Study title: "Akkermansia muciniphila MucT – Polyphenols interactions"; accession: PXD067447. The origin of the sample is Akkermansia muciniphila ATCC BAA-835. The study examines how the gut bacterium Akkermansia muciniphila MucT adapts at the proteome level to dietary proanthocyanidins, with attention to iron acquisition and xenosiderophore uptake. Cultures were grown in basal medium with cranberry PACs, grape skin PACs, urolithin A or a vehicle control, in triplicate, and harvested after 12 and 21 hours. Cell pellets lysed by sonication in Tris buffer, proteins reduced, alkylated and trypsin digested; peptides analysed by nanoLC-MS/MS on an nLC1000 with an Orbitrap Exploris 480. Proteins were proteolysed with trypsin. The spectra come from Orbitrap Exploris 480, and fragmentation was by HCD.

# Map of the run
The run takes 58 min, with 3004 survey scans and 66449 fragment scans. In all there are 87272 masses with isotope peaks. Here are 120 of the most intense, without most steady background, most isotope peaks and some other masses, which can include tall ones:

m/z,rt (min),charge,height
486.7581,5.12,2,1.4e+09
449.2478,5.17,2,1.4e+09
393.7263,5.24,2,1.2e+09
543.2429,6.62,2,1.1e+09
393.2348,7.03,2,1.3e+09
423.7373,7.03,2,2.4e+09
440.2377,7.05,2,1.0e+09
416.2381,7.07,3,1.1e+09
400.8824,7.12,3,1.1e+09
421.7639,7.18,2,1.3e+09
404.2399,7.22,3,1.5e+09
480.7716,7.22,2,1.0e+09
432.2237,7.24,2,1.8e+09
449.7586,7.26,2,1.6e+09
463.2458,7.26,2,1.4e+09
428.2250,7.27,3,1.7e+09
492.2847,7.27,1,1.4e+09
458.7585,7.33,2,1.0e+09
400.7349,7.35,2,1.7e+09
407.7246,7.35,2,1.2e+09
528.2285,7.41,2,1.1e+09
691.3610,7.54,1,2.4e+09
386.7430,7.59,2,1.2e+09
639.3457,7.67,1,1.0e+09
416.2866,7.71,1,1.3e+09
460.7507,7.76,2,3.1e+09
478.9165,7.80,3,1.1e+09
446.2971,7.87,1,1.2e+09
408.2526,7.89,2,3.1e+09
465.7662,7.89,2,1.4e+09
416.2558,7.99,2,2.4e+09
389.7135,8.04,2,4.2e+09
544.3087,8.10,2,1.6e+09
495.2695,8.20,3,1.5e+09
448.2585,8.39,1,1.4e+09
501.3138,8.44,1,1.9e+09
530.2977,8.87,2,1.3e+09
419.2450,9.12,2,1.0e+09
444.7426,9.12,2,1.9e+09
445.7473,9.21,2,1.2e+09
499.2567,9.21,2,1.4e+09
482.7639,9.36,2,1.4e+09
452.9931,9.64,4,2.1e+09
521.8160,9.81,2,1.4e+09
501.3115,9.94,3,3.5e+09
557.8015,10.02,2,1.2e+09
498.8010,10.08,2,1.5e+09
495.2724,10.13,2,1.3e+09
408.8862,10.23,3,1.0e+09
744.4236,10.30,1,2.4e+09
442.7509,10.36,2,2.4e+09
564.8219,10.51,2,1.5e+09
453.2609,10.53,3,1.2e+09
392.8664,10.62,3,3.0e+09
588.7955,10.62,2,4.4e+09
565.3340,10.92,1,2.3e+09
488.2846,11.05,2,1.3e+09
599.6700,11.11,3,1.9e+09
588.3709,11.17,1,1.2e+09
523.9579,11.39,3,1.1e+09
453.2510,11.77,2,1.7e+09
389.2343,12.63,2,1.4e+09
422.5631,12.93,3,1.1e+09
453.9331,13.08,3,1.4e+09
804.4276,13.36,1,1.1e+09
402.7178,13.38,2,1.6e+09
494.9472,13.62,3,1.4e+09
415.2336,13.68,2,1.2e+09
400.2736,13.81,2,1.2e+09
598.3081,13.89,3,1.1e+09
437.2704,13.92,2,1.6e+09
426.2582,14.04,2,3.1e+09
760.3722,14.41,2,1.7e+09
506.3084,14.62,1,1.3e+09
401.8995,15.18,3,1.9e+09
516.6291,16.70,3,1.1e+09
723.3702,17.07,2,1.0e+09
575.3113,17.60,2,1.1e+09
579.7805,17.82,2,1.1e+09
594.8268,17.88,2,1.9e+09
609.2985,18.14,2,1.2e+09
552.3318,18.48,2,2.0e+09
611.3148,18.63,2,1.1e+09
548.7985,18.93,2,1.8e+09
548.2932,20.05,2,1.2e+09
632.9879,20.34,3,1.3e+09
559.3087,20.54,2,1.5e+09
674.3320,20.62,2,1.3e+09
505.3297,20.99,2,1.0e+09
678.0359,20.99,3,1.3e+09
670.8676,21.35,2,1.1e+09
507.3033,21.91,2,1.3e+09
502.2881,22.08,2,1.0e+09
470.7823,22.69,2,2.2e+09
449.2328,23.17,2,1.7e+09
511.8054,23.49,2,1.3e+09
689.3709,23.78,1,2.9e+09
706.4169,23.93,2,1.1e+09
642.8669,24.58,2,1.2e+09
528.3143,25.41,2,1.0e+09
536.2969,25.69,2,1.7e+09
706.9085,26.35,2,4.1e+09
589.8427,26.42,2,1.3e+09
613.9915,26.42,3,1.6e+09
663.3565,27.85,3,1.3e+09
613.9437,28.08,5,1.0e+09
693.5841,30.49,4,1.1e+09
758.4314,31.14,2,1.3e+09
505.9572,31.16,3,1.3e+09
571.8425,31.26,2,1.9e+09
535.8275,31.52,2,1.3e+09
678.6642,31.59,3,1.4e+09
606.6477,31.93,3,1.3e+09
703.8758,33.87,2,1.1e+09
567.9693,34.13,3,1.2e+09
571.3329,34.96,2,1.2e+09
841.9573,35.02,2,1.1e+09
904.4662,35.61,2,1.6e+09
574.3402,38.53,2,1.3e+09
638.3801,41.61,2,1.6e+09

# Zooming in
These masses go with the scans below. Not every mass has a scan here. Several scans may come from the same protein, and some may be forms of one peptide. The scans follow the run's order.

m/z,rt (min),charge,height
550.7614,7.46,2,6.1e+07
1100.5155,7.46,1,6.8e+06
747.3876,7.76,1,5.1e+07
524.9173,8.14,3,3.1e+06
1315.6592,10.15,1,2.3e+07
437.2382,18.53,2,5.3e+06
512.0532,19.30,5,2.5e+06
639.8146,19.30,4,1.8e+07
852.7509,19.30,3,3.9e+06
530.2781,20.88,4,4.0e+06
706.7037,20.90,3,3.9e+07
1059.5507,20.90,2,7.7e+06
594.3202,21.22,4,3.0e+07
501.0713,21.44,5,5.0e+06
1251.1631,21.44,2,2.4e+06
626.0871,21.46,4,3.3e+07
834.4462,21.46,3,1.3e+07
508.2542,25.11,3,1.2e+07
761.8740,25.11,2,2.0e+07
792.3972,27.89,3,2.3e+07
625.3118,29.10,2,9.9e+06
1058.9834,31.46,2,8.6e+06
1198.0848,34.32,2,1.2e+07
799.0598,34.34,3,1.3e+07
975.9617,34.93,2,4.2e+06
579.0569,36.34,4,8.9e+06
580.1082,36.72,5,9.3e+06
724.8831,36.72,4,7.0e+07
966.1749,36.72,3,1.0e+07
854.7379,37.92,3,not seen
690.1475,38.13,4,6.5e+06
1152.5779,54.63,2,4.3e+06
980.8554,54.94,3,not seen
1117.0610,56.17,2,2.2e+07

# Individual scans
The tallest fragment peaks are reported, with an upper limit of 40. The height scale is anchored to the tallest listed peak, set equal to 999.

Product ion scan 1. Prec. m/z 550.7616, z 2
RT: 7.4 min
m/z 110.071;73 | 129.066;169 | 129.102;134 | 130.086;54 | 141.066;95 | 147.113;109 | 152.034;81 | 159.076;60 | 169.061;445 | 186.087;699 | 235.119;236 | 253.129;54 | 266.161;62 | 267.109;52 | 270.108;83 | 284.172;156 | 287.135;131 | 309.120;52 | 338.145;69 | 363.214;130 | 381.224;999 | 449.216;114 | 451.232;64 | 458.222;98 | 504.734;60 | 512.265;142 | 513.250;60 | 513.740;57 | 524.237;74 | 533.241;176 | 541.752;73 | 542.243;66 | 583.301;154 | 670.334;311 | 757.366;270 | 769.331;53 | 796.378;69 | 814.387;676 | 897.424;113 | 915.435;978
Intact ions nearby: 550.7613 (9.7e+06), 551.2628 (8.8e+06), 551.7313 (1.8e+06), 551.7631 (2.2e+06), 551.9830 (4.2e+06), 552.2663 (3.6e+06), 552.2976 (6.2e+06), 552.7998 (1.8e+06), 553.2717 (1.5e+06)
Assignment: GQTGSSAMPHK
Estimated confidence: very high, 99%
Source protein: Adenylosuccinate lyase (Amuc_1941, B2UNN8)
Peaks accounted for: 110.071 immonium H, 129.102 y1-H2O, 130.086 y1-NH3, 141.066 internal TG-H2O, 147.113 y1, 159.076 internal TG, 169.061 b2-NH3, 186.087 b2, 235.119 internal PH, 266.161 y2-H2O, 270.108 b3-NH3, 284.172 y2, 287.135 b3, 363.214 y3-H2O, 381.224 y3, 449.216 y9-H2O++, 458.222 y9++, 512.265 y4, 513.250 y10-H2O++, 513.740 y10-NH3++, 541.752 precursor-H2O++, 542.243 precursor-NH3++, 583.301 y5, 670.334 y6, 757.366 y7, 796.378 y8-H2O, 814.387 y8, 897.424 y9-H2O, 915.435 y9

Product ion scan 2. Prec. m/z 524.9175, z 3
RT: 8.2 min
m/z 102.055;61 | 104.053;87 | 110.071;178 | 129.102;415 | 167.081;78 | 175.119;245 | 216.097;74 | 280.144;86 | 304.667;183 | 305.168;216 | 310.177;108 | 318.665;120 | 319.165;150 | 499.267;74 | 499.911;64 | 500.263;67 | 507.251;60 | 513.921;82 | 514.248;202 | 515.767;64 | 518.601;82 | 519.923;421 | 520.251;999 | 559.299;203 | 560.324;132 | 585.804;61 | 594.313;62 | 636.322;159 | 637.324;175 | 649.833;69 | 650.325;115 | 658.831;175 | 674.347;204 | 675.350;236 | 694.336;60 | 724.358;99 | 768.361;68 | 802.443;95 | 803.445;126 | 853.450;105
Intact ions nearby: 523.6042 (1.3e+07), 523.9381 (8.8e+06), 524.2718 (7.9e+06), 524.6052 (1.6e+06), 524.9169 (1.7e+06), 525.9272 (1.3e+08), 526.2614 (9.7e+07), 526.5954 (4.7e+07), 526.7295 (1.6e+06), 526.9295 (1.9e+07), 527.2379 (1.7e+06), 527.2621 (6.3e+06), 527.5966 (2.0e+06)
Assignment: GQTGSSAMPHKMNAR
Estimated confidence: high, 90%
Source protein: Adenylosuccinate lyase (Amuc_1941, B2UNN8)
Peaks accounted for: 104.053 immonium M, 110.071 immonium H, 175.119 y1, 310.177 y5++, 694.336 y13++, 853.450 y7

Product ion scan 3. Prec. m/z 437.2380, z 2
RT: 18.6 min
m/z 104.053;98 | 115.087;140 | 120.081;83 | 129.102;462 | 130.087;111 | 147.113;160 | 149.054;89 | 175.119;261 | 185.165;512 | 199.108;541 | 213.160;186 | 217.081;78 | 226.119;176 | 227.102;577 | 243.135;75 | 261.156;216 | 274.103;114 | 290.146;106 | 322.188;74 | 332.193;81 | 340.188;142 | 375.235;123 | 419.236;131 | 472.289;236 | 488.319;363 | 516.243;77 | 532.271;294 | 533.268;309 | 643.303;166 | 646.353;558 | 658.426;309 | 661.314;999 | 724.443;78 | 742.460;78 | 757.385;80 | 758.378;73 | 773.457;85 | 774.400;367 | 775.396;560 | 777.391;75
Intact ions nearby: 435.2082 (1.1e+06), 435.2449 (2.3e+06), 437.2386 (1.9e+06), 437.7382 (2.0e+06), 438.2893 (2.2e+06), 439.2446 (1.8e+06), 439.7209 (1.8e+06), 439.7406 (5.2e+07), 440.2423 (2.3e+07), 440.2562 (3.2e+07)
Assignment: VLELEDR
Estimated confidence: very high, 99%
Source protein: Adenylosuccinate lyase (Amuc_1941, B2UNN8)
Peaks accounted for: 175.119 y1, 185.165 a2, 213.160 b2, 290.146 y2, 532.271 y4, 643.303 y5-H2O, 661.314 y5, 774.400 y6

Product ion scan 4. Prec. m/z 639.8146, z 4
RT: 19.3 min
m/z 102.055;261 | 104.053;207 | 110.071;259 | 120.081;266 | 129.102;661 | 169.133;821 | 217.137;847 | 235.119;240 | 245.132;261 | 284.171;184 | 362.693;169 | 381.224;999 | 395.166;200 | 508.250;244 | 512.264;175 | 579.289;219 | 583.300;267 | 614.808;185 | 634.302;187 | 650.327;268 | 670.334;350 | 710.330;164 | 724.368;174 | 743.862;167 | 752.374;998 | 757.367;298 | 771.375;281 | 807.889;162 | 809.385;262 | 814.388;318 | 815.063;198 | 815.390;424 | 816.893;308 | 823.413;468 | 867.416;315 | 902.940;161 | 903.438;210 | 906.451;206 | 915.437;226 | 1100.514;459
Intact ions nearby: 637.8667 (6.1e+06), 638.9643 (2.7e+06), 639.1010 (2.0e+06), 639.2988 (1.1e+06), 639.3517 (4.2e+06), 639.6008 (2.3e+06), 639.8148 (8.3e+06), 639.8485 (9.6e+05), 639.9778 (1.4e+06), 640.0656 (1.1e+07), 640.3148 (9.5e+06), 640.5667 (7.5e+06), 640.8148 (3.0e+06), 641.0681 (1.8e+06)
Relative to scan 1, this peptide measures about 1455.72 Da heavier. The peaks in common include scan 1's y2, y3, y4, y5, y6, y7, y8 and y9.
Assignment: LMAGHELATEGFAKGQTGSSAMPHK
Estimated confidence: very high, 99%
Source protein: Adenylosuccinate lyase (Amuc_1941, B2UNN8)
Peaks accounted for: 102.055 immonium E, 104.053 immonium M, 110.071 immonium H, 120.081 immonium F, 129.102 y1-H2O, 217.137 a2, 235.119 internal PH, 245.132 b2, 284.171 y2, 381.224 y3, 395.166 internal AGHE, 512.264 y4, 583.300 y5, 614.808 y12++, 650.327 y13++, 670.334 y6, 743.862 y15-NH3++, 752.374 b7, 757.367 y7, 771.375 y23+++, 807.889 y16-H2O++, 814.388 y8, 815.063 y24+++, 815.390 y24+++ M+1, 816.893 y16++, 823.413 b8, 867.416 y17++, 902.940 y18++, 903.438 y18++ M+1, 906.451 b9-H2O, 915.437 y9, 1100.514 y11

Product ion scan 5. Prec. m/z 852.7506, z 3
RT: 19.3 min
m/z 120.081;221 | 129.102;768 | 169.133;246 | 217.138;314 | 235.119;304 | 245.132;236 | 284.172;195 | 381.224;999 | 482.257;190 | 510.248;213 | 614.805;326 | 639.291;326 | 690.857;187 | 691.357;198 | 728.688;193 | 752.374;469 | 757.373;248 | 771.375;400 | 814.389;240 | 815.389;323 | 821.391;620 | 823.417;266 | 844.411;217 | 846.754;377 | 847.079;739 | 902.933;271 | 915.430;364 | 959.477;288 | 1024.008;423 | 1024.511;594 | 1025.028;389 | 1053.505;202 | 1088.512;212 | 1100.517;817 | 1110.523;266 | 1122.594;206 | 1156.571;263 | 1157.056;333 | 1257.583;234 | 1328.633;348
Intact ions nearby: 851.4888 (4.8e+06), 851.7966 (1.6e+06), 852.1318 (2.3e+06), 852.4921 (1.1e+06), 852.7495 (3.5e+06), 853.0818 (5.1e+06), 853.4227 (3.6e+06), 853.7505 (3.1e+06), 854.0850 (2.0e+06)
The same neutral mass as scan 4, in a different charge state and at about the same time. The peaks in common include that scan's y3, y7, y8, y9, y11, y12++, y18++ and y23+++.
Assignment: LMAGHELATEGFAKGQTGSSAMPHK
Estimated confidence: very high, 99%
Source protein: Adenylosuccinate lyase (Amuc_1941, B2UNN8)
Peaks accounted for: 120.081 immonium F, 129.102 y1-H2O, 217.138 a2, 235.119 internal PH, 245.132 b2, 284.172 y2, 381.224 y3, 482.257 a5, 510.248 b5, 614.805 y12++, 639.291 b6, 752.374 b7, 757.373 y7, 771.375 y23+++, 814.389 y8, 823.417 b8, 846.754 precursor-H2O+++, 847.079 precursor-NH3+++, 902.933 y18++, 915.430 y9, 959.477 y19++, 1024.008 y20++, 1024.511 y20++ M+1, 1053.505 b10, 1088.512 b22++, 1100.517 y11, 1110.523 b11, 1156.571 y23++, 1257.583 b12, 1328.633 b13

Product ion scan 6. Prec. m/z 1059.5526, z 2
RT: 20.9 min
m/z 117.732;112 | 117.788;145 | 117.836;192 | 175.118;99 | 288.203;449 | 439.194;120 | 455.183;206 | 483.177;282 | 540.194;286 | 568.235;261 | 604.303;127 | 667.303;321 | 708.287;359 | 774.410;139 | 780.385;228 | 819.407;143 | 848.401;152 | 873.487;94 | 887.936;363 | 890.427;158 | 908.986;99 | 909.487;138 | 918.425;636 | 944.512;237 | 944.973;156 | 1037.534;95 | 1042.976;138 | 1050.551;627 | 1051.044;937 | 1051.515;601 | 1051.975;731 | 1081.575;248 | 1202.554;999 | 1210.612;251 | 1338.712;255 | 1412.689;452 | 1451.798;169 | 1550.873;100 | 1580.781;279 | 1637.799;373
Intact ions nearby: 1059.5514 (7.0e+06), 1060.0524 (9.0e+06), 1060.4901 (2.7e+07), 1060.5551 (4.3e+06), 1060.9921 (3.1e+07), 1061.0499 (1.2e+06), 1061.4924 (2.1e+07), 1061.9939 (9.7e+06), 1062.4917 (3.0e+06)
Assignment: ETAHEVIKEHAVAVSNDLR
Estimated confidence: very high, 98%
Source protein: Adenylosuccinate lyase (Amuc_1941, B2UNN8)
Peaks accounted for: 175.118 y1, 288.203 y2, 439.194 b4, 568.235 b5, 604.303 y5, 667.303 b6, 774.410 y7, 780.385 b7, 873.487 y8, 908.986 y16++, 909.487 y16++ M+1, 944.512 y9, 1037.534 b9, 1050.551 precursor-H2O++, 1051.044 precursor-NH3++, 1081.575 y10, 1210.612 y11, 1338.712 y12, 1451.798 y13, 1550.873 y14

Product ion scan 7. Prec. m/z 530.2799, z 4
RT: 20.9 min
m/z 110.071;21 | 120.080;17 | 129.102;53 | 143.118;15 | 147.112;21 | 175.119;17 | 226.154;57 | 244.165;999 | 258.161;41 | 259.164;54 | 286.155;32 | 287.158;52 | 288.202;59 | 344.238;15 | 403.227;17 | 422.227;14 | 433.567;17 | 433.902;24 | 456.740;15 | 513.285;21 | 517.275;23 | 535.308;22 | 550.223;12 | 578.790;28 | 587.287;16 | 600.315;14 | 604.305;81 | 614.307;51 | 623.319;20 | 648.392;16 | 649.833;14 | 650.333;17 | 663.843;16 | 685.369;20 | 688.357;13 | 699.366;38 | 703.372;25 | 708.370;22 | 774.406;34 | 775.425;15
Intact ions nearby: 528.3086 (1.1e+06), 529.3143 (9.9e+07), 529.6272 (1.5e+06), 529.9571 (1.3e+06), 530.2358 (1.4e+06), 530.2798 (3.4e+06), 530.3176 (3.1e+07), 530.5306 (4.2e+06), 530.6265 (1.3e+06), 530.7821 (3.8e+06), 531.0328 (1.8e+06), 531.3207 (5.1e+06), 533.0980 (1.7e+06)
Same neutral mass as scan 6, in a different charge state and at about the same time. The peaks in common include scan 6's y1, y2, y5 and y7.
Assignment: ETAHEVIKEHAVAVSNDLR
Estimated confidence: high, 90%
Source protein: Adenylosuccinate lyase (Amuc_1941, B2UNN8)
Peaks accounted for: 110.071 immonium H, 175.119 y1, 288.202 y2, 403.227 y3, 517.275 y4, 550.223 b5-H2O, 578.790 b10-H2O++, 587.287 y5-NH3, 604.305 y5, 614.307 b11-H2O++, 623.319 b11++, 663.843 b12-H2O++, 685.369 y6-H2O, 699.366 b13-H2O++, 703.372 y6, 708.370 b13++, 774.406 y7

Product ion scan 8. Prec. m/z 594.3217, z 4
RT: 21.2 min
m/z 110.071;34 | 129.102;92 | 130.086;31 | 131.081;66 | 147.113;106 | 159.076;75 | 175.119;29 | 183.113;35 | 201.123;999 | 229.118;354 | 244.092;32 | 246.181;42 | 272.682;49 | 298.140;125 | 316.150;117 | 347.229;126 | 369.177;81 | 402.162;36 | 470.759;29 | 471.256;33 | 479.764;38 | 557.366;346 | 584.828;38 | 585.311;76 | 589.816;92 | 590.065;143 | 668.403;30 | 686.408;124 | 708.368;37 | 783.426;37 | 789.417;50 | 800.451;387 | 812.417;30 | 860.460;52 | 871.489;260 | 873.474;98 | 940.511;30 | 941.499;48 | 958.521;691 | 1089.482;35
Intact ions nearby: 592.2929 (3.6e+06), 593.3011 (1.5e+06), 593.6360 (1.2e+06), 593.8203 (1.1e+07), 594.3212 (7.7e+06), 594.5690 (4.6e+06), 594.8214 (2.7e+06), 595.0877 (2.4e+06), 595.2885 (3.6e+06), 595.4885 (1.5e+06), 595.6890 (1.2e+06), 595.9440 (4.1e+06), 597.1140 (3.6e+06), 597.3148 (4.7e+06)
Assignment: ETAHEVIKEHAVAVSNDLRAGK
Estimated confidence: low, 60%
Source protein: Adenylosuccinate lyase (Amuc_1941, B2UNN8), if the peptide is right
Peaks accounted for: 110.071 immonium H, 129.102 y1-H2O, 130.086 y1-NH3, 147.113 y1, 272.682 y5++, 471.256 y9-H2O++, 589.816 precursor-H2O++++, 590.065 precursor-NH3++++, 708.368 b13++, 789.417 y15-NH3++, 860.460 y8, 941.499 y9-H2O
Probable second peptide in the scan: DLSANEPITVK/2 at m/z 593.82, with 229.118 b2, 246.181 y2, 316.150 b3, 347.229 y3, 557.366 y5, 686.408 y6, 800.451 y7, 871.489 y8, 958.521 y9

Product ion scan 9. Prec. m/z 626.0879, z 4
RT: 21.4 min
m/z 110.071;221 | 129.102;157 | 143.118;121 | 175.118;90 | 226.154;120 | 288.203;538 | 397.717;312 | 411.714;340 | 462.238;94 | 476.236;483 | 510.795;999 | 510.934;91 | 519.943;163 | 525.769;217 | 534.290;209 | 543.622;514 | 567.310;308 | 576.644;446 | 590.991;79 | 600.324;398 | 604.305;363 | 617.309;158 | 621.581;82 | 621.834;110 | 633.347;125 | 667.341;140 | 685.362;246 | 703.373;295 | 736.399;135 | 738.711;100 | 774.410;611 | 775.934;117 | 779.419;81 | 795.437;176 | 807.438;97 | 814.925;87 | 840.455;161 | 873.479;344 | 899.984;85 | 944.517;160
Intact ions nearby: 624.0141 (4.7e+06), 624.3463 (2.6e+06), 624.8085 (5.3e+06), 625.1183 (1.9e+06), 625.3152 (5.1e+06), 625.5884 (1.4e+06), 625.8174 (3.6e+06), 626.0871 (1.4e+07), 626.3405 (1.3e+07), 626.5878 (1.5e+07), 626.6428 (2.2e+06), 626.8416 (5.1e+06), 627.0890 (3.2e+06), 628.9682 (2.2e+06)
Against scan 6, this peptide measures about 383.23 Da heavier. Recurring here: that scan's y1, y2, y5, y7, y8 and y9.
Assignment: GIGRETAHEVIKEHAVAVSNDLR
Estimated confidence: very high, 99%
Source protein: Adenylosuccinate lyase (Amuc_1941, B2UNN8)
Peaks accounted for: 110.071 immonium H, 143.118 a2, 175.118 y1, 288.203 y2, 411.714 b8++, 476.236 b9++, 519.943 b14+++, 525.769 b10++, 543.622 b15+++, 576.644 b16+++, 600.324 b17+++, 604.305 y5, 621.581 precursor-H2O++++, 621.834 precursor-NH3++++, 633.347 b18+++, 685.362 b7, 703.373 y6, 738.711 b21+++, 774.410 y7, 775.934 y14++, 814.925 b15++, 840.455 y15++, 873.479 y8, 899.984 b17++, 944.517 y9

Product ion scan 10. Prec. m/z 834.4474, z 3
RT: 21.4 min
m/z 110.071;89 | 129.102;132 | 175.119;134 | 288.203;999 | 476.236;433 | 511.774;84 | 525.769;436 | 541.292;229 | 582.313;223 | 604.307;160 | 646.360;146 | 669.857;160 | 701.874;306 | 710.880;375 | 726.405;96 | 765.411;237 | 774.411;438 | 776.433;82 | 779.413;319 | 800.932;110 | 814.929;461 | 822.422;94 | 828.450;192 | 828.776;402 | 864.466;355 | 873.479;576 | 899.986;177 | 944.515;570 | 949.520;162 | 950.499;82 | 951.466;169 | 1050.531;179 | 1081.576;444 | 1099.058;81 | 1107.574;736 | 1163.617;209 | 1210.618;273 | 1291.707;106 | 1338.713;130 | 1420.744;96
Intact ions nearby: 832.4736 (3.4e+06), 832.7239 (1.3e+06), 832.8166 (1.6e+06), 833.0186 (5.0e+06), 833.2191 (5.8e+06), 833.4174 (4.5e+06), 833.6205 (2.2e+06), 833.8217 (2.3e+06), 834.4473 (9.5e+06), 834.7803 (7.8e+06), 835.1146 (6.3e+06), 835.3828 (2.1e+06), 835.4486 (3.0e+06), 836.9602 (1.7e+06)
The same neutral mass as scan 9, in a different charge state and at about the same time. The peaks in common include that scan's b15++, b17++, y1, y2, y5, y7, y8 and y9.
Assignment: GIGRETAHEVIKEHAVAVSNDLR
Estimated confidence: very high, 99%
Source protein: Adenylosuccinate lyase (Amuc_1941, B2UNN8)
Peaks accounted for: 110.071 immonium H, 175.119 y1, 288.203 y2, 476.236 b9++, 525.769 b10++, 541.292 y10++, 582.313 b11++, 604.307 y5, 646.360 b12++, 669.857 y12++, 701.874 b13-H2O++, 710.880 b13++, 726.405 y13++, 774.411 y7, 779.413 b14++, 814.929 b15++, 822.422 b8, 828.450 precursor-H2O+++, 828.776 precursor-NH3+++, 864.466 b16++, 873.479 y8, 899.986 b17++, 944.515 y9, 949.520 b18++, 951.466 b9, 1050.531 b10, 1081.576 y10, 1099.058 b21-NH3++, 1107.574 b21++, 1163.617 b11, 1210.618 y11, 1291.707 b12, 1338.713 y12, 1420.744 b13

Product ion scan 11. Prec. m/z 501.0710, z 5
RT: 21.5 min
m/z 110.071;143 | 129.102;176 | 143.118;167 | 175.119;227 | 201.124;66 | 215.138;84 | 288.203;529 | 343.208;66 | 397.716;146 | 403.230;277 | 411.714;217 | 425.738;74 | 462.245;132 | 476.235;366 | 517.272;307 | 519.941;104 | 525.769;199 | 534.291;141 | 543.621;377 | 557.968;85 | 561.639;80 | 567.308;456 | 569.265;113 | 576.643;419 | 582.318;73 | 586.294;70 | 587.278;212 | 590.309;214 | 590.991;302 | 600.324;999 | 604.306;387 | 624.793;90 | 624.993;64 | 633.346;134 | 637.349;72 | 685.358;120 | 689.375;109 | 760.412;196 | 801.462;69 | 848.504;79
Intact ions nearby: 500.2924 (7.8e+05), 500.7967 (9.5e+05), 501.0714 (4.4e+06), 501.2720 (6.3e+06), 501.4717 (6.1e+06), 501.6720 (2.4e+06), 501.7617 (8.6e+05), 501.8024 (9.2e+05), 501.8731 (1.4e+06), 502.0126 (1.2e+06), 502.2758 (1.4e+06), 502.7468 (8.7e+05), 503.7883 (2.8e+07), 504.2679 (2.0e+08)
Same neutral mass as scan 10, in a different charge state and at about the same time. Recurring here: scan 10's b9++, b10++, b11++, y1, y2 and y5.
Assignment: GIGRETAHEVIKEHAVAVSNDLR
Estimated confidence: very high, 99%
Source protein: Adenylosuccinate lyase (Amuc_1941, B2UNN8)
Peaks accounted for: 110.071 immonium H, 143.118 a2, 175.119 y1, 288.203 y2, 403.230 y3, 411.714 b8++, 476.235 b9++, 517.272 y4, 519.941 b14+++, 525.769 b10++, 543.621 b15+++, 576.643 b16+++, 582.318 b11++, 586.294 y5-H2O, 587.278 y5-NH3, 600.324 b17+++, 604.306 y5, 633.346 b18+++, 637.349 b12-H2O++, 685.358 b7

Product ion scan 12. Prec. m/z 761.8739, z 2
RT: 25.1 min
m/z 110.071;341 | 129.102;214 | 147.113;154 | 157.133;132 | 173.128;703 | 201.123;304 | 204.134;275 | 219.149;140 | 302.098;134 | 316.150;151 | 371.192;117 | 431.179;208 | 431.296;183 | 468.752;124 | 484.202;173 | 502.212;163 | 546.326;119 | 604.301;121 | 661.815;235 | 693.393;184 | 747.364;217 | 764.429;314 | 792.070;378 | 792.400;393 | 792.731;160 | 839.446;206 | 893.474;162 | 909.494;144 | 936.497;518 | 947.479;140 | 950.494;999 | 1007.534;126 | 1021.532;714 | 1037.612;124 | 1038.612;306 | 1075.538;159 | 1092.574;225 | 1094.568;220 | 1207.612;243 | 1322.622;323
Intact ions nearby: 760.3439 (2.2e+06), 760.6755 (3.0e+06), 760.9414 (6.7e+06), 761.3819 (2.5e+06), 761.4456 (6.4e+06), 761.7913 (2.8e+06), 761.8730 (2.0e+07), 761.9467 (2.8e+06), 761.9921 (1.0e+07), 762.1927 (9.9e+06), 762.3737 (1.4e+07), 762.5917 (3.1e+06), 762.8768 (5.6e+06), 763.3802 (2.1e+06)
Assignment: SLDDAAGEAFDKVGK
Estimated confidence: very high, 99%
Source protein: tRNA N6-adenosine threonylcarbamoyltransferase (tsaD, B2UQZ0)
Peaks accounted for: 129.102 y1-H2O, 147.113 y1, 173.128 a2, 201.123 b2, 204.134 y2, 302.098 internal DDA, 316.150 b3, 431.179 b4, 431.296 y4, 484.202 b5-H2O, 502.212 b5, 546.326 y5, 604.301 y12++, 661.815 y13++, 693.393 y6, 764.429 y7, 893.474 y8, 950.494 y9, 1021.532 y10, 1075.538 y11-NH3, 1092.574 y11, 1322.622 y13
Probable second peptide in the scan: VPSVSRPDRPRPAFPSAPSGAEDHSLSAPPLRPMPE/5 at m/z 761.79, with 839.446 y7, 936.497 y8, 1007.534 y9, 1094.568 y10

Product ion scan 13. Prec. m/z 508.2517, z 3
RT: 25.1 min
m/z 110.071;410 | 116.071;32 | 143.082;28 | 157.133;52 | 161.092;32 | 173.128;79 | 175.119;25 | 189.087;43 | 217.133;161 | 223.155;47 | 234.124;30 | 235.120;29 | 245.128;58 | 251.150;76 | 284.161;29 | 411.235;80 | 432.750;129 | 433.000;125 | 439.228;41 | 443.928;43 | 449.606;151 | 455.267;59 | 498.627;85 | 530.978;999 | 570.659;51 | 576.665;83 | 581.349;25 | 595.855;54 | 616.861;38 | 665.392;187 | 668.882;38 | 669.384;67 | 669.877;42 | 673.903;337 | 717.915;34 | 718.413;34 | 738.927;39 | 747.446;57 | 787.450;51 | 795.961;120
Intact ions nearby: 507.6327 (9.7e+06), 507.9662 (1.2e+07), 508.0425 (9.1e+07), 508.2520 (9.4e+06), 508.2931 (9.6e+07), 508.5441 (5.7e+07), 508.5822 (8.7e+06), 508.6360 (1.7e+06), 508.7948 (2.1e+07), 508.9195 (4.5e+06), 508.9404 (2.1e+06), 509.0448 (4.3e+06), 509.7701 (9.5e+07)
Assignment: SLDDAAGEAFDKVGK
Estimated confidence: low, 60%
Source protein: tRNA N6-adenosine threonylcarbamoyltransferase (tsaD, B2UQZ0), if the peptide is right
Peaks accounted for: 173.128 a2

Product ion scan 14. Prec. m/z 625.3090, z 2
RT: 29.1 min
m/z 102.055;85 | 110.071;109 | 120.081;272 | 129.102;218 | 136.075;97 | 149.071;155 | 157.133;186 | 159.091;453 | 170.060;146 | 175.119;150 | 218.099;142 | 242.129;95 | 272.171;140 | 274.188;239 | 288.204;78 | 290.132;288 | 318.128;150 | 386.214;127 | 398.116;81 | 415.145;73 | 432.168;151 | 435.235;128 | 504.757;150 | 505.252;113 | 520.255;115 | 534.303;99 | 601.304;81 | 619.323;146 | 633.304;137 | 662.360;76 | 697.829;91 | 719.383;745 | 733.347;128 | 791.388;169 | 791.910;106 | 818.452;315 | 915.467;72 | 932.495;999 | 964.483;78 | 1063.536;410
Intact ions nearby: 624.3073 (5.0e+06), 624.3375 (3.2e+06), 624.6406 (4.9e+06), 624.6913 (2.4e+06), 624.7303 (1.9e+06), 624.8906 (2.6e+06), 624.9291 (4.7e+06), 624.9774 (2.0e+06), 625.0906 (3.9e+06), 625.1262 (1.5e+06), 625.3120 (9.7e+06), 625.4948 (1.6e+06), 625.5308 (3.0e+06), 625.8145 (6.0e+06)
Assignment: WMNVGQVYPR
Estimated confidence: very high, 99%
Source protein: Adenylosuccinate lyase (Amuc_1941, B2UNN8)
Peaks accounted for: 136.075 immonium Y, 159.091 immonium W, 175.119 y1, 272.171 y2, 290.132 a2, 318.128 b2, 415.145 b3-NH3, 432.168 b3, 435.235 y3, 534.303 y4, 662.360 y5, 719.383 y6, 818.452 y7, 915.467 y8-NH3, 932.495 y8, 1063.536 y9

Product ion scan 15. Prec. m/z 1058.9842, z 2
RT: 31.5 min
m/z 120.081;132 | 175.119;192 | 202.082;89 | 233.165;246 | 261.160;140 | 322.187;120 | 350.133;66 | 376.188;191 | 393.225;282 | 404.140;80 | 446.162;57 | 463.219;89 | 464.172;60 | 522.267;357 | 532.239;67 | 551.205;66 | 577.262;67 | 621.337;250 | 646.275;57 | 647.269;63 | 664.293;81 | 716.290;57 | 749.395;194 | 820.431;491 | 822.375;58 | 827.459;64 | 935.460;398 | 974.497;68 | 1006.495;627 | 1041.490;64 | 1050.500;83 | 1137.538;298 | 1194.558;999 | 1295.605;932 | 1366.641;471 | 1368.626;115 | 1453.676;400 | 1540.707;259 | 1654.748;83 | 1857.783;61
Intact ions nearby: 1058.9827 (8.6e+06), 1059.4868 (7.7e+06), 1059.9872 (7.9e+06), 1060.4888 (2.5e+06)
Assignment: IFDSNSSATGMADAQVEAFR
Estimated confidence: very high, 99%
Source protein: Adenylosuccinate lyase (Amuc_1941, B2UNN8)
Peaks accounted for: 120.081 immonium F, 175.119 y1, 202.082 internal SN, 233.165 a2, 261.160 b2, 322.187 y2, 350.133 internal FDS, 376.188 b3, 393.225 y3, 404.140 internal DSNS, 463.219 b4, 522.267 y4, 577.262 b5, 621.337 y5, 647.269 b6-NH3, 664.293 b6, 749.395 y6, 820.431 y7, 935.460 y8, 1006.495 y9, 1137.538 y10, 1194.558 y11, 1295.605 y12, 1366.641 y13, 1453.676 y14, 1540.707 y15, 1654.748 y16

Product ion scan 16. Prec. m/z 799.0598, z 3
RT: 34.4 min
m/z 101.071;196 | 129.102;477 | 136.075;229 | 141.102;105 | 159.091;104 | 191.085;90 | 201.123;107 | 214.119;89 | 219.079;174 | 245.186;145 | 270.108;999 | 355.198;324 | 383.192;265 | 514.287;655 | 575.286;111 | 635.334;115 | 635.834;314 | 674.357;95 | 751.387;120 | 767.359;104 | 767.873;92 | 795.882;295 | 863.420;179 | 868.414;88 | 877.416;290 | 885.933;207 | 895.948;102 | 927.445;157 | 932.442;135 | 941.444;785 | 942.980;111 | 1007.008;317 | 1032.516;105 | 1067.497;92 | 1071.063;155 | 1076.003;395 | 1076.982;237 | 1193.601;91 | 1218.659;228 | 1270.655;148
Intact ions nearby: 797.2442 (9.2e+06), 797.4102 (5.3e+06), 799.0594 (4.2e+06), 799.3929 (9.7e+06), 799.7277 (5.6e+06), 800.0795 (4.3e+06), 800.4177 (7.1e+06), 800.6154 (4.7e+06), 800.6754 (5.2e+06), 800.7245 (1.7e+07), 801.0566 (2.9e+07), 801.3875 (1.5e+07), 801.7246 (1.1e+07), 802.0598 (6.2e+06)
Assignment: SMVKEVTDRFPDGAGYQPGDIL
Estimated confidence: high, 90%
Source protein: Adenylosuccinate lyase (Amuc_1941, B2UNN8)
Peaks accounted for: 101.071 immonium Q, 136.075 immonium Y, 191.085 a2, 201.123 internal VT, 219.079 b2, 245.186 y2, 270.108 internal PDG, 383.192 internal PGDI, 514.287 y5, 575.286 b5, 674.357 b6, 795.882 b15++, 868.414 b16-H2O++, 877.416 b16++, 932.442 b17-H2O++, 941.444 b17++, 1076.003 b20++, 1193.601 b10

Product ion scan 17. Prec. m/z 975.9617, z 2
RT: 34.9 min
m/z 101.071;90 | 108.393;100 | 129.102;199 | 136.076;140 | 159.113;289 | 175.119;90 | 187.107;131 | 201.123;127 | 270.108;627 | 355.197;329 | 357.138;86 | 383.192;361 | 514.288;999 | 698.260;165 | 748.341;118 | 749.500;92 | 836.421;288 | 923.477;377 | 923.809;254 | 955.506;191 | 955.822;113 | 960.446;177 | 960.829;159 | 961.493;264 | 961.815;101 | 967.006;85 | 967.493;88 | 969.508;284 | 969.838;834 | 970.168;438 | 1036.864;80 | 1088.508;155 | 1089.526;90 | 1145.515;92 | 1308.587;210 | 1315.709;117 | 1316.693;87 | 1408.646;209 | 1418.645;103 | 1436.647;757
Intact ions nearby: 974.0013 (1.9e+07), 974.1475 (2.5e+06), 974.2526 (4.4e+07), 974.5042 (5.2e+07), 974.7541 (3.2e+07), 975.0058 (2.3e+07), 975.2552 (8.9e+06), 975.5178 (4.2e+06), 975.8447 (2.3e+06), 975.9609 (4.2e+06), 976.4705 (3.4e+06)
Assignment: EVTDRFPDGAGYQPGDIL selected as M+1
Estimated confidence: high, 85%
Source protein: Adenylosuccinate lyase (Amuc_1941, B2UNN8)
Peaks accounted for: 101.071 immonium Q, 136.076 immonium Y, 201.123 a2, 270.108 internal PDG, 383.192 internal PGDI, 514.288 y5, 960.446 b8, 1088.508 b10, 1145.515 b11, 1308.587 b12, 1408.646 a13, 1418.645 b13-H2O, 1436.647 b13

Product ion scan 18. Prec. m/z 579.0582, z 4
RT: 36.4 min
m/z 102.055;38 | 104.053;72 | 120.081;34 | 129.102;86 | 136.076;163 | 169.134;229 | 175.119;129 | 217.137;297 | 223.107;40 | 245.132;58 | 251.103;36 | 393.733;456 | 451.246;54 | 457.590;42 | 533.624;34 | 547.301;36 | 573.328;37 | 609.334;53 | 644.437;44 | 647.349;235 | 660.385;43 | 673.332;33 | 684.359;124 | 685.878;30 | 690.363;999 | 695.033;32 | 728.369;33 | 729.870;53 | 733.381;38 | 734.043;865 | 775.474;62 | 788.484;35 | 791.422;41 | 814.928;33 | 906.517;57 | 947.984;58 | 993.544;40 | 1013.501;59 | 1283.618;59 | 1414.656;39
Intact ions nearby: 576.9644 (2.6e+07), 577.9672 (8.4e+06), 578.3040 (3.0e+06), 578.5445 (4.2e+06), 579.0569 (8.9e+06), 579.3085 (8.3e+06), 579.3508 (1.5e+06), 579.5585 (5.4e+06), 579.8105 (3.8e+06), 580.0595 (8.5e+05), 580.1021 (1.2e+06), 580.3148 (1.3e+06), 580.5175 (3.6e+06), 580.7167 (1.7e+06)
Assignment: IMENNLLDRLAEDGRLGIDR
Estimated confidence: very high, 99%
Source protein: Adenylosuccinate lyase (Amuc_1941, B2UNN8)
Peaks accounted for: 102.055 immonium E, 104.053 immonium M, 175.119 y1, 217.137 a2, 245.132 b2, 393.733 y7++, 451.246 y8++, 457.590 y12+++, 533.624 y14+++, 609.334 y16+++, 647.349 y17+++, 685.878 y12++, 690.363 y18+++, 734.043 y19+++, 791.422 y14-NH3++, 1013.501 y9-NH3
Probable second peptide in the scan: YSMMVTLLAK/2 at m/z 578.81, with 251.103 b2, 644.437 y6, 775.474 y7, 906.517 y8, 993.544 y9

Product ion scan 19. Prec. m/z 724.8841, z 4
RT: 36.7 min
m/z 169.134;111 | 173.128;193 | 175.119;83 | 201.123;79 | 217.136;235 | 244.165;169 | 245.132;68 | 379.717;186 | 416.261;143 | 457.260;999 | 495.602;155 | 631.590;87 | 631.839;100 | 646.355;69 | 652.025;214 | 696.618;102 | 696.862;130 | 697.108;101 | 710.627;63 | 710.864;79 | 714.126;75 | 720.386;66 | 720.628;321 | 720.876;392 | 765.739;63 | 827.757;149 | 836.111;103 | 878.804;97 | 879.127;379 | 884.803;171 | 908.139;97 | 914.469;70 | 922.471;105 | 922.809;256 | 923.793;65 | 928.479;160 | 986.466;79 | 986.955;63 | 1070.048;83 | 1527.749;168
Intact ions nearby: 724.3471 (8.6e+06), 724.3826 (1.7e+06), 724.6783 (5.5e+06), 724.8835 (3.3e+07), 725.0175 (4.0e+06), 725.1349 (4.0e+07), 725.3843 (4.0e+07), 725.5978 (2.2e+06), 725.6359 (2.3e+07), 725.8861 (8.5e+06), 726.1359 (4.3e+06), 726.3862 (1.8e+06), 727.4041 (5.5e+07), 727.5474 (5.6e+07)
Compared with scan 18, the neutral mass is about 583.30 Da heavier. Recurring here: that scan's b2 and y1. Moved by the same mass, divided by the ion's charge: that scan's y12+++ to 652.025 (y17+++ here), y18+++ to 884.803 (y23+++ here), y19+++ to 928.479 (y24+++ here).
Assignment: IMENNLLDRLAEDGRLGIDRADLQR
Estimated confidence: high, 90%
Source protein: Adenylosuccinate lyase (Amuc_1941, B2UNN8)
Peaks accounted for: 175.119 y1, 217.136 a2, 245.132 b2, 379.717 y6++, 416.261 y3, 457.260 y12+++, 495.602 y13+++, 631.590 y22++++, 631.839 y22++++ M+1, 652.025 y17+++, 720.386 precursor-H2O++++, 720.628 precursor-NH3++++, 720.876 precursor-NH3++++ M+1, 765.739 b20+++, 827.757 b22+++, 884.803 y23+++, 908.139 b24+++, 928.479 y24+++, 1070.048 b19++, 1527.749 b13

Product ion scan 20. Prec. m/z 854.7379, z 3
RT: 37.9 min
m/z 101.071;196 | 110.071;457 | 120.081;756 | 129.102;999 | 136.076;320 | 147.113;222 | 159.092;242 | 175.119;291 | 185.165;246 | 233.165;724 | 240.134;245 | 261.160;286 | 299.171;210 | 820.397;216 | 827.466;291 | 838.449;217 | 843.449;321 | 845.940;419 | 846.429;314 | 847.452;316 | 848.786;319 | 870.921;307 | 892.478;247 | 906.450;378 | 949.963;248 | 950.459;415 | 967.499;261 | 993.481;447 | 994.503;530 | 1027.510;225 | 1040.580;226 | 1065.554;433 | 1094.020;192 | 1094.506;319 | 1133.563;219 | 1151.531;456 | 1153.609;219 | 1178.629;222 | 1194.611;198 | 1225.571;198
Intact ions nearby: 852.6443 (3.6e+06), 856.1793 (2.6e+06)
Against scan 15, this peptide measures about 445.24 Da heavier. Shared peaks include scan 15's b2. Moved by the same mass: scan 15's y3 to 838.449 (y7 here), y4 to 967.499 (y8 here), y6 to 1194.611 (y10 here).
Assignment: IFDSNSSATGMADAQVEAFRSMVK
Estimated confidence: high, 90%
Source protein: Adenylosuccinate lyase (Amuc_1941, B2UNN8)
Peaks accounted for: 101.071 immonium Q, 120.081 immonium F, 129.102 y1-H2O, 147.113 y1, 233.165 a2, 261.160 b2, 299.171 internal AQV, 820.397 y15++, 838.449 y7, 870.921 y16++, 906.450 y17++, 949.963 y18++, 950.459 y8-NH3, 967.499 y8, 993.481 y19++, 1094.020 y21++, 1151.531 y22++, 1194.611 y10

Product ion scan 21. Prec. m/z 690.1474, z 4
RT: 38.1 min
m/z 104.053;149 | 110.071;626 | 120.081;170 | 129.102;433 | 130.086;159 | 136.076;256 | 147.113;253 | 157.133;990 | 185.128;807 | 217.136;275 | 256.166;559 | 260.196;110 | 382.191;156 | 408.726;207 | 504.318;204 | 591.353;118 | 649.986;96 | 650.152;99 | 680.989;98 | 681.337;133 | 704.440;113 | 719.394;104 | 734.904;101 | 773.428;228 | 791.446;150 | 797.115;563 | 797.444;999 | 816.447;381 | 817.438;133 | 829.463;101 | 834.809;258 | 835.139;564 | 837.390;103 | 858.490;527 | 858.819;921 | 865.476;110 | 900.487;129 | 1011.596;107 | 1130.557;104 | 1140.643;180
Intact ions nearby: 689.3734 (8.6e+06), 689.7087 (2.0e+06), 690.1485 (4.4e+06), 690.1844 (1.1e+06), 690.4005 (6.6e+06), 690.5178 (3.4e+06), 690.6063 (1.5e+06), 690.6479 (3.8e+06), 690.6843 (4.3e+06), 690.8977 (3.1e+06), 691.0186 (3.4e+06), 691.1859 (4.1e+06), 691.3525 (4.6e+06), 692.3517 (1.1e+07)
Assignment: ALALAAGRPFVSVNHLEGHLLSPFLK
Estimated confidence: high, 90%
Source protein: tRNA N6-adenosine threonylcarbamoyltransferase (tsaD, B2UQZ0)
Peaks accounted for: 110.071 immonium H, 120.081 immonium F, 129.102 y1-H2O, 130.086 y1-NH3, 147.113 y1, 157.133 a2, 185.128 b2, 256.166 b3, 260.196 y2, 504.318 y4, 591.353 y5, 704.440 y6, 773.428 y21+++, 797.115 y22+++, 797.444 y22+++ M+1, 834.809 y23+++, 835.139 y23+++ M+1, 858.490 y24+++, 858.819 y24+++ M+1, 865.476 b17-NH3++, 1011.596 y9, 1140.643 y10

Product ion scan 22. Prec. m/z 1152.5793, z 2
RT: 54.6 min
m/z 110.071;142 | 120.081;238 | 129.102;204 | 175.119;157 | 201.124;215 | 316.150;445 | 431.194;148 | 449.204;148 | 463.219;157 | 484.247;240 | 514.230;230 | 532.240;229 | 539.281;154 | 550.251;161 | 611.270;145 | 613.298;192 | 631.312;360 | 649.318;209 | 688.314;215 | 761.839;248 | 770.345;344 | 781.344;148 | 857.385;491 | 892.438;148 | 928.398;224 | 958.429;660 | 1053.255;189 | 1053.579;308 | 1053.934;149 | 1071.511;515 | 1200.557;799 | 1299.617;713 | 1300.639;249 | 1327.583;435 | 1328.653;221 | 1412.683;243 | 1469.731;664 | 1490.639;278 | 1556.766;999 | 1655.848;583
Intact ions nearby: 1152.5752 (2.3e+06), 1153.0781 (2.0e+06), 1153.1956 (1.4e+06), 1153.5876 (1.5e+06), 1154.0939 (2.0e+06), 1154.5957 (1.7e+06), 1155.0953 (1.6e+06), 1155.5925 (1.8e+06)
Assignment: SLDFSVVSGLVELTSGC[Propionamide]SSFAK
Estimated confidence: moderate, 75%
Source protein: Adenylosuccinate lyase (Amuc_1941, B2UNN8), if the peptide is right
Peaks accounted for: 120.081 immonium F, 129.102 y1-H2O, 201.124 b2, 316.150 b3, 449.204 internal DFSV, 463.219 b4, 532.240 b5-H2O, 539.281 y5, 550.251 b5, 631.312 b6-H2O, 649.318 b6, 770.345 y7, 857.385 y8, 892.438 b9, 958.429 y9, 1071.511 y10, 1200.557 y11, 1299.617 y12, 1469.731 y14, 1556.766 y15, 1655.848 y16

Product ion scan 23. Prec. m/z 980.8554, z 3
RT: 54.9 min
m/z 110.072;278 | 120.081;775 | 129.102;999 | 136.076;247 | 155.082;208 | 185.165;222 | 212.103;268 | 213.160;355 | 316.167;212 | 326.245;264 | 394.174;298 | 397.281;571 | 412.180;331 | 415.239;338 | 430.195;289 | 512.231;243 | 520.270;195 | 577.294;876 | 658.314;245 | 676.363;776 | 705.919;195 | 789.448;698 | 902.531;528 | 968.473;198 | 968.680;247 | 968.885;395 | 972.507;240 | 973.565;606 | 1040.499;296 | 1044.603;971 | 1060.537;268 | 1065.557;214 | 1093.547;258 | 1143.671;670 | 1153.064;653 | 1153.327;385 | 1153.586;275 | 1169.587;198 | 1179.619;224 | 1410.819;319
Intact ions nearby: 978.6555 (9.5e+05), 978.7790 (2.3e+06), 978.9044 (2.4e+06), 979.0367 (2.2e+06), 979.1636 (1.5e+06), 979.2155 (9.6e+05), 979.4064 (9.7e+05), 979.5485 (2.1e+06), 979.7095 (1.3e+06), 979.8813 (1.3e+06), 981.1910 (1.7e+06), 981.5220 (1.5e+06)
Assignment: EAGTAPADIDVFGATGGPGLVAALLVGNSTAK
Estimated confidence: high, 90%
Source protein: tRNA N6-adenosine threonylcarbamoyltransferase (tsaD, B2UQZ0)
Peaks accounted for: 120.081 immonium F, 129.102 y1-H2O, 155.082 internal GP, 185.165 internal LV-CO, 212.103 internal GGP, 213.160 internal LV, 326.245 internal LLV, 397.281 internal ALLV, 412.180 b5-H2O, 430.195 b5, 512.231 internal PADID, 520.270 y5, 577.294 y6, 676.363 y7, 705.919 y15++, 789.448 y8, 902.531 y9, 973.565 y10, 1040.499 b11, 1044.603 y11, 1143.671 y12, 1410.819 y15

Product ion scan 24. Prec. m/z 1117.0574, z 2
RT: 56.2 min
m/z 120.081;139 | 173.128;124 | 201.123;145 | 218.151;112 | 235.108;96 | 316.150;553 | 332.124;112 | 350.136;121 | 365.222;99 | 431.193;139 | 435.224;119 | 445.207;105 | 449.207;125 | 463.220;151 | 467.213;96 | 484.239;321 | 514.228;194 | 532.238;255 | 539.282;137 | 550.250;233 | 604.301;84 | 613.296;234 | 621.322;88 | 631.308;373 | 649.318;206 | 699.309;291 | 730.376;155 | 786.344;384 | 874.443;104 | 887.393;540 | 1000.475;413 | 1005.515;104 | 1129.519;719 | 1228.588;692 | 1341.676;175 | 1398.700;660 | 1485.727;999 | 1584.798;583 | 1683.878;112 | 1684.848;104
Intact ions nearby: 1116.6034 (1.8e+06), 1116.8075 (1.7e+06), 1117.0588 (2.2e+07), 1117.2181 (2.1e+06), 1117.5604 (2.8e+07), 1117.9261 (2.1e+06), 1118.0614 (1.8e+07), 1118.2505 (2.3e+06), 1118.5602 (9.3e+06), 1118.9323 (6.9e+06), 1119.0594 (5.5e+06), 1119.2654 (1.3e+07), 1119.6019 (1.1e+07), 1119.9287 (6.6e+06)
Assignment: SLDFSVVSGLVELTSGCSSFAK
Estimated confidence: very high, 99%
Source protein: Adenylosuccinate lyase (Amuc_1941, B2UNN8)
Peaks accounted for: 120.081 immonium F, 173.128 a2, 201.123 b2, 218.151 y2, 235.108 internal FS, 316.150 b3, 332.124 internal DFS-H2O, 350.136 internal DFS, 365.222 y3, 435.224 y4-NH3, 445.207 b4-H2O, 449.207 internal DFSV, 463.220 b4, 532.238 b5-H2O, 539.282 y5, 550.250 b5, 621.322 a6, 631.308 b6-H2O, 649.318 b6, 699.309 y7, 730.376 b7-H2O, 786.344 y8, 874.443 b9-H2O, 887.393 y9, 1000.475 y10, 1005.515 b10, 1129.519 y11, 1228.588 y12, 1341.676 y13, 1398.700 y14, 1485.727 y15, 1584.798 y16, 1683.878 y17

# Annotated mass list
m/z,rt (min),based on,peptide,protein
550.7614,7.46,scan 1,GQTGSSAMPHK,Adenylosuccinate lyase (B2UNN8)
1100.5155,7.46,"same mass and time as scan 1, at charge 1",GQTGSSAMPHK,Adenylosuccinate lyase (B2UNN8)
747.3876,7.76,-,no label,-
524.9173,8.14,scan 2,GQTGSSAMPHKMNAR,Adenylosuccinate lyase (B2UNN8)
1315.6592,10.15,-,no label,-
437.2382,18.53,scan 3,VLELEDR,Adenylosuccinate lyase (B2UNN8)
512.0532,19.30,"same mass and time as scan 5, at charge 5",LMAGHELATEGFAKGQTGSSAMPHK,Adenylosuccinate lyase (B2UNN8)
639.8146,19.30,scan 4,LMAGHELATEGFAKGQTGSSAMPHK,Adenylosuccinate lyase (B2UNN8)
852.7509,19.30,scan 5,LMAGHELATEGFAKGQTGSSAMPHK,Adenylosuccinate lyase (B2UNN8)
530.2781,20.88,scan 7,ETAHEVIKEHAVAVSNDLR,Adenylosuccinate lyase (B2UNN8)
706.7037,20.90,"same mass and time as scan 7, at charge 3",ETAHEVIKEHAVAVSNDLR,Adenylosuccinate lyase (B2UNN8)
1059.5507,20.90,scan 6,ETAHEVIKEHAVAVSNDLR,Adenylosuccinate lyase (B2UNN8)
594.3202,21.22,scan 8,ETAHEVIKEHAVAVSNDLRAGK (uncertain),"Adenylosuccinate lyase (B2UNN8), if the peptide is right"
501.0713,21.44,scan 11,GIGRETAHEVIKEHAVAVSNDLR,Adenylosuccinate lyase (B2UNN8)
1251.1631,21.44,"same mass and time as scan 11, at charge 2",GIGRETAHEVIKEHAVAVSNDLR,Adenylosuccinate lyase (B2UNN8)
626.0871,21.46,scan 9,GIGRETAHEVIKEHAVAVSNDLR,Adenylosuccinate lyase (B2UNN8)
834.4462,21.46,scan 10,GIGRETAHEVIKEHAVAVSNDLR,Adenylosuccinate lyase (B2UNN8)
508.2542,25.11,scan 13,SLDDAAGEAFDKVGK (uncertain),"tsaD, if the peptide is right"
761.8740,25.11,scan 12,SLDDAAGEAFDKVGK,tsaD
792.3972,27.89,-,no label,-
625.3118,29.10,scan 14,WMNVGQVYPR,Adenylosuccinate lyase (B2UNN8)
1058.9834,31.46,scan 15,IFDSNSSATGMADAQVEAFR,Adenylosuccinate lyase (B2UNN8)
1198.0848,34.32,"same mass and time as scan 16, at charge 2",SMVKEVTDRFPDGAGYQPGDIL,Adenylosuccinate lyase (B2UNN8)
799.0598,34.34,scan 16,SMVKEVTDRFPDGAGYQPGDIL,Adenylosuccinate lyase (B2UNN8)
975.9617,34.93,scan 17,EVTDRFPDGAGYQPGDIL selected as M+1,Adenylosuccinate lyase (B2UNN8)
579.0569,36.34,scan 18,IMENNLLDRLAEDGRLGIDR,Adenylosuccinate lyase (B2UNN8)
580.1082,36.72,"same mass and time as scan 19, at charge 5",IMENNLLDRLAEDGRLGIDRADLQR,Adenylosuccinate lyase (B2UNN8)
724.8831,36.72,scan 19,IMENNLLDRLAEDGRLGIDRADLQR,Adenylosuccinate lyase (B2UNN8)
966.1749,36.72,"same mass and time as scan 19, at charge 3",IMENNLLDRLAEDGRLGIDRADLQR,Adenylosuccinate lyase (B2UNN8)
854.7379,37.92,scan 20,IFDSNSSATGMADAQVEAFRSMVK,Adenylosuccinate lyase (B2UNN8)
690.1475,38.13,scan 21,ALALAAGRPFVSVNHLEGHLLSPFLK,tsaD
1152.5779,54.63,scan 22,SLDFSVVSGLVELTSGC[Propionamide]SSFAK (uncertain),"Adenylosuccinate lyase (B2UNN8), if the peptide is right"
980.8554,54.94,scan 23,EAGTAPADIDVFGATGGPGLVAALLVGNSTAK,tsaD
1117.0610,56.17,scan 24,SLDFSVVSGLVELTSGCSSFAK,Adenylosuccinate lyase (B2UNN8)

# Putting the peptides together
- Scans 1, 2, 3, 4, 5, 6, 7, 9, 10, 11, 14, 15, 16, 17, 18, 19, 20 and 24: 14 peptides of Adenylosuccinate lyase (Amuc_1941, B2UNN8). These scans cover residues 208-214, 225-256, 260-288, 382-404 and 408-474 of its 474 residues. Scans 8 and 22 may belong here too.
- Scans 12, 21 and 23: 3 peptides of tRNA N6-adenosine threonylcarbamoyltransferase (tsaD, B2UQZ0). These scans cover residues 74-131 and 166-180 of its 360 residues. Scan 13 may belong here too.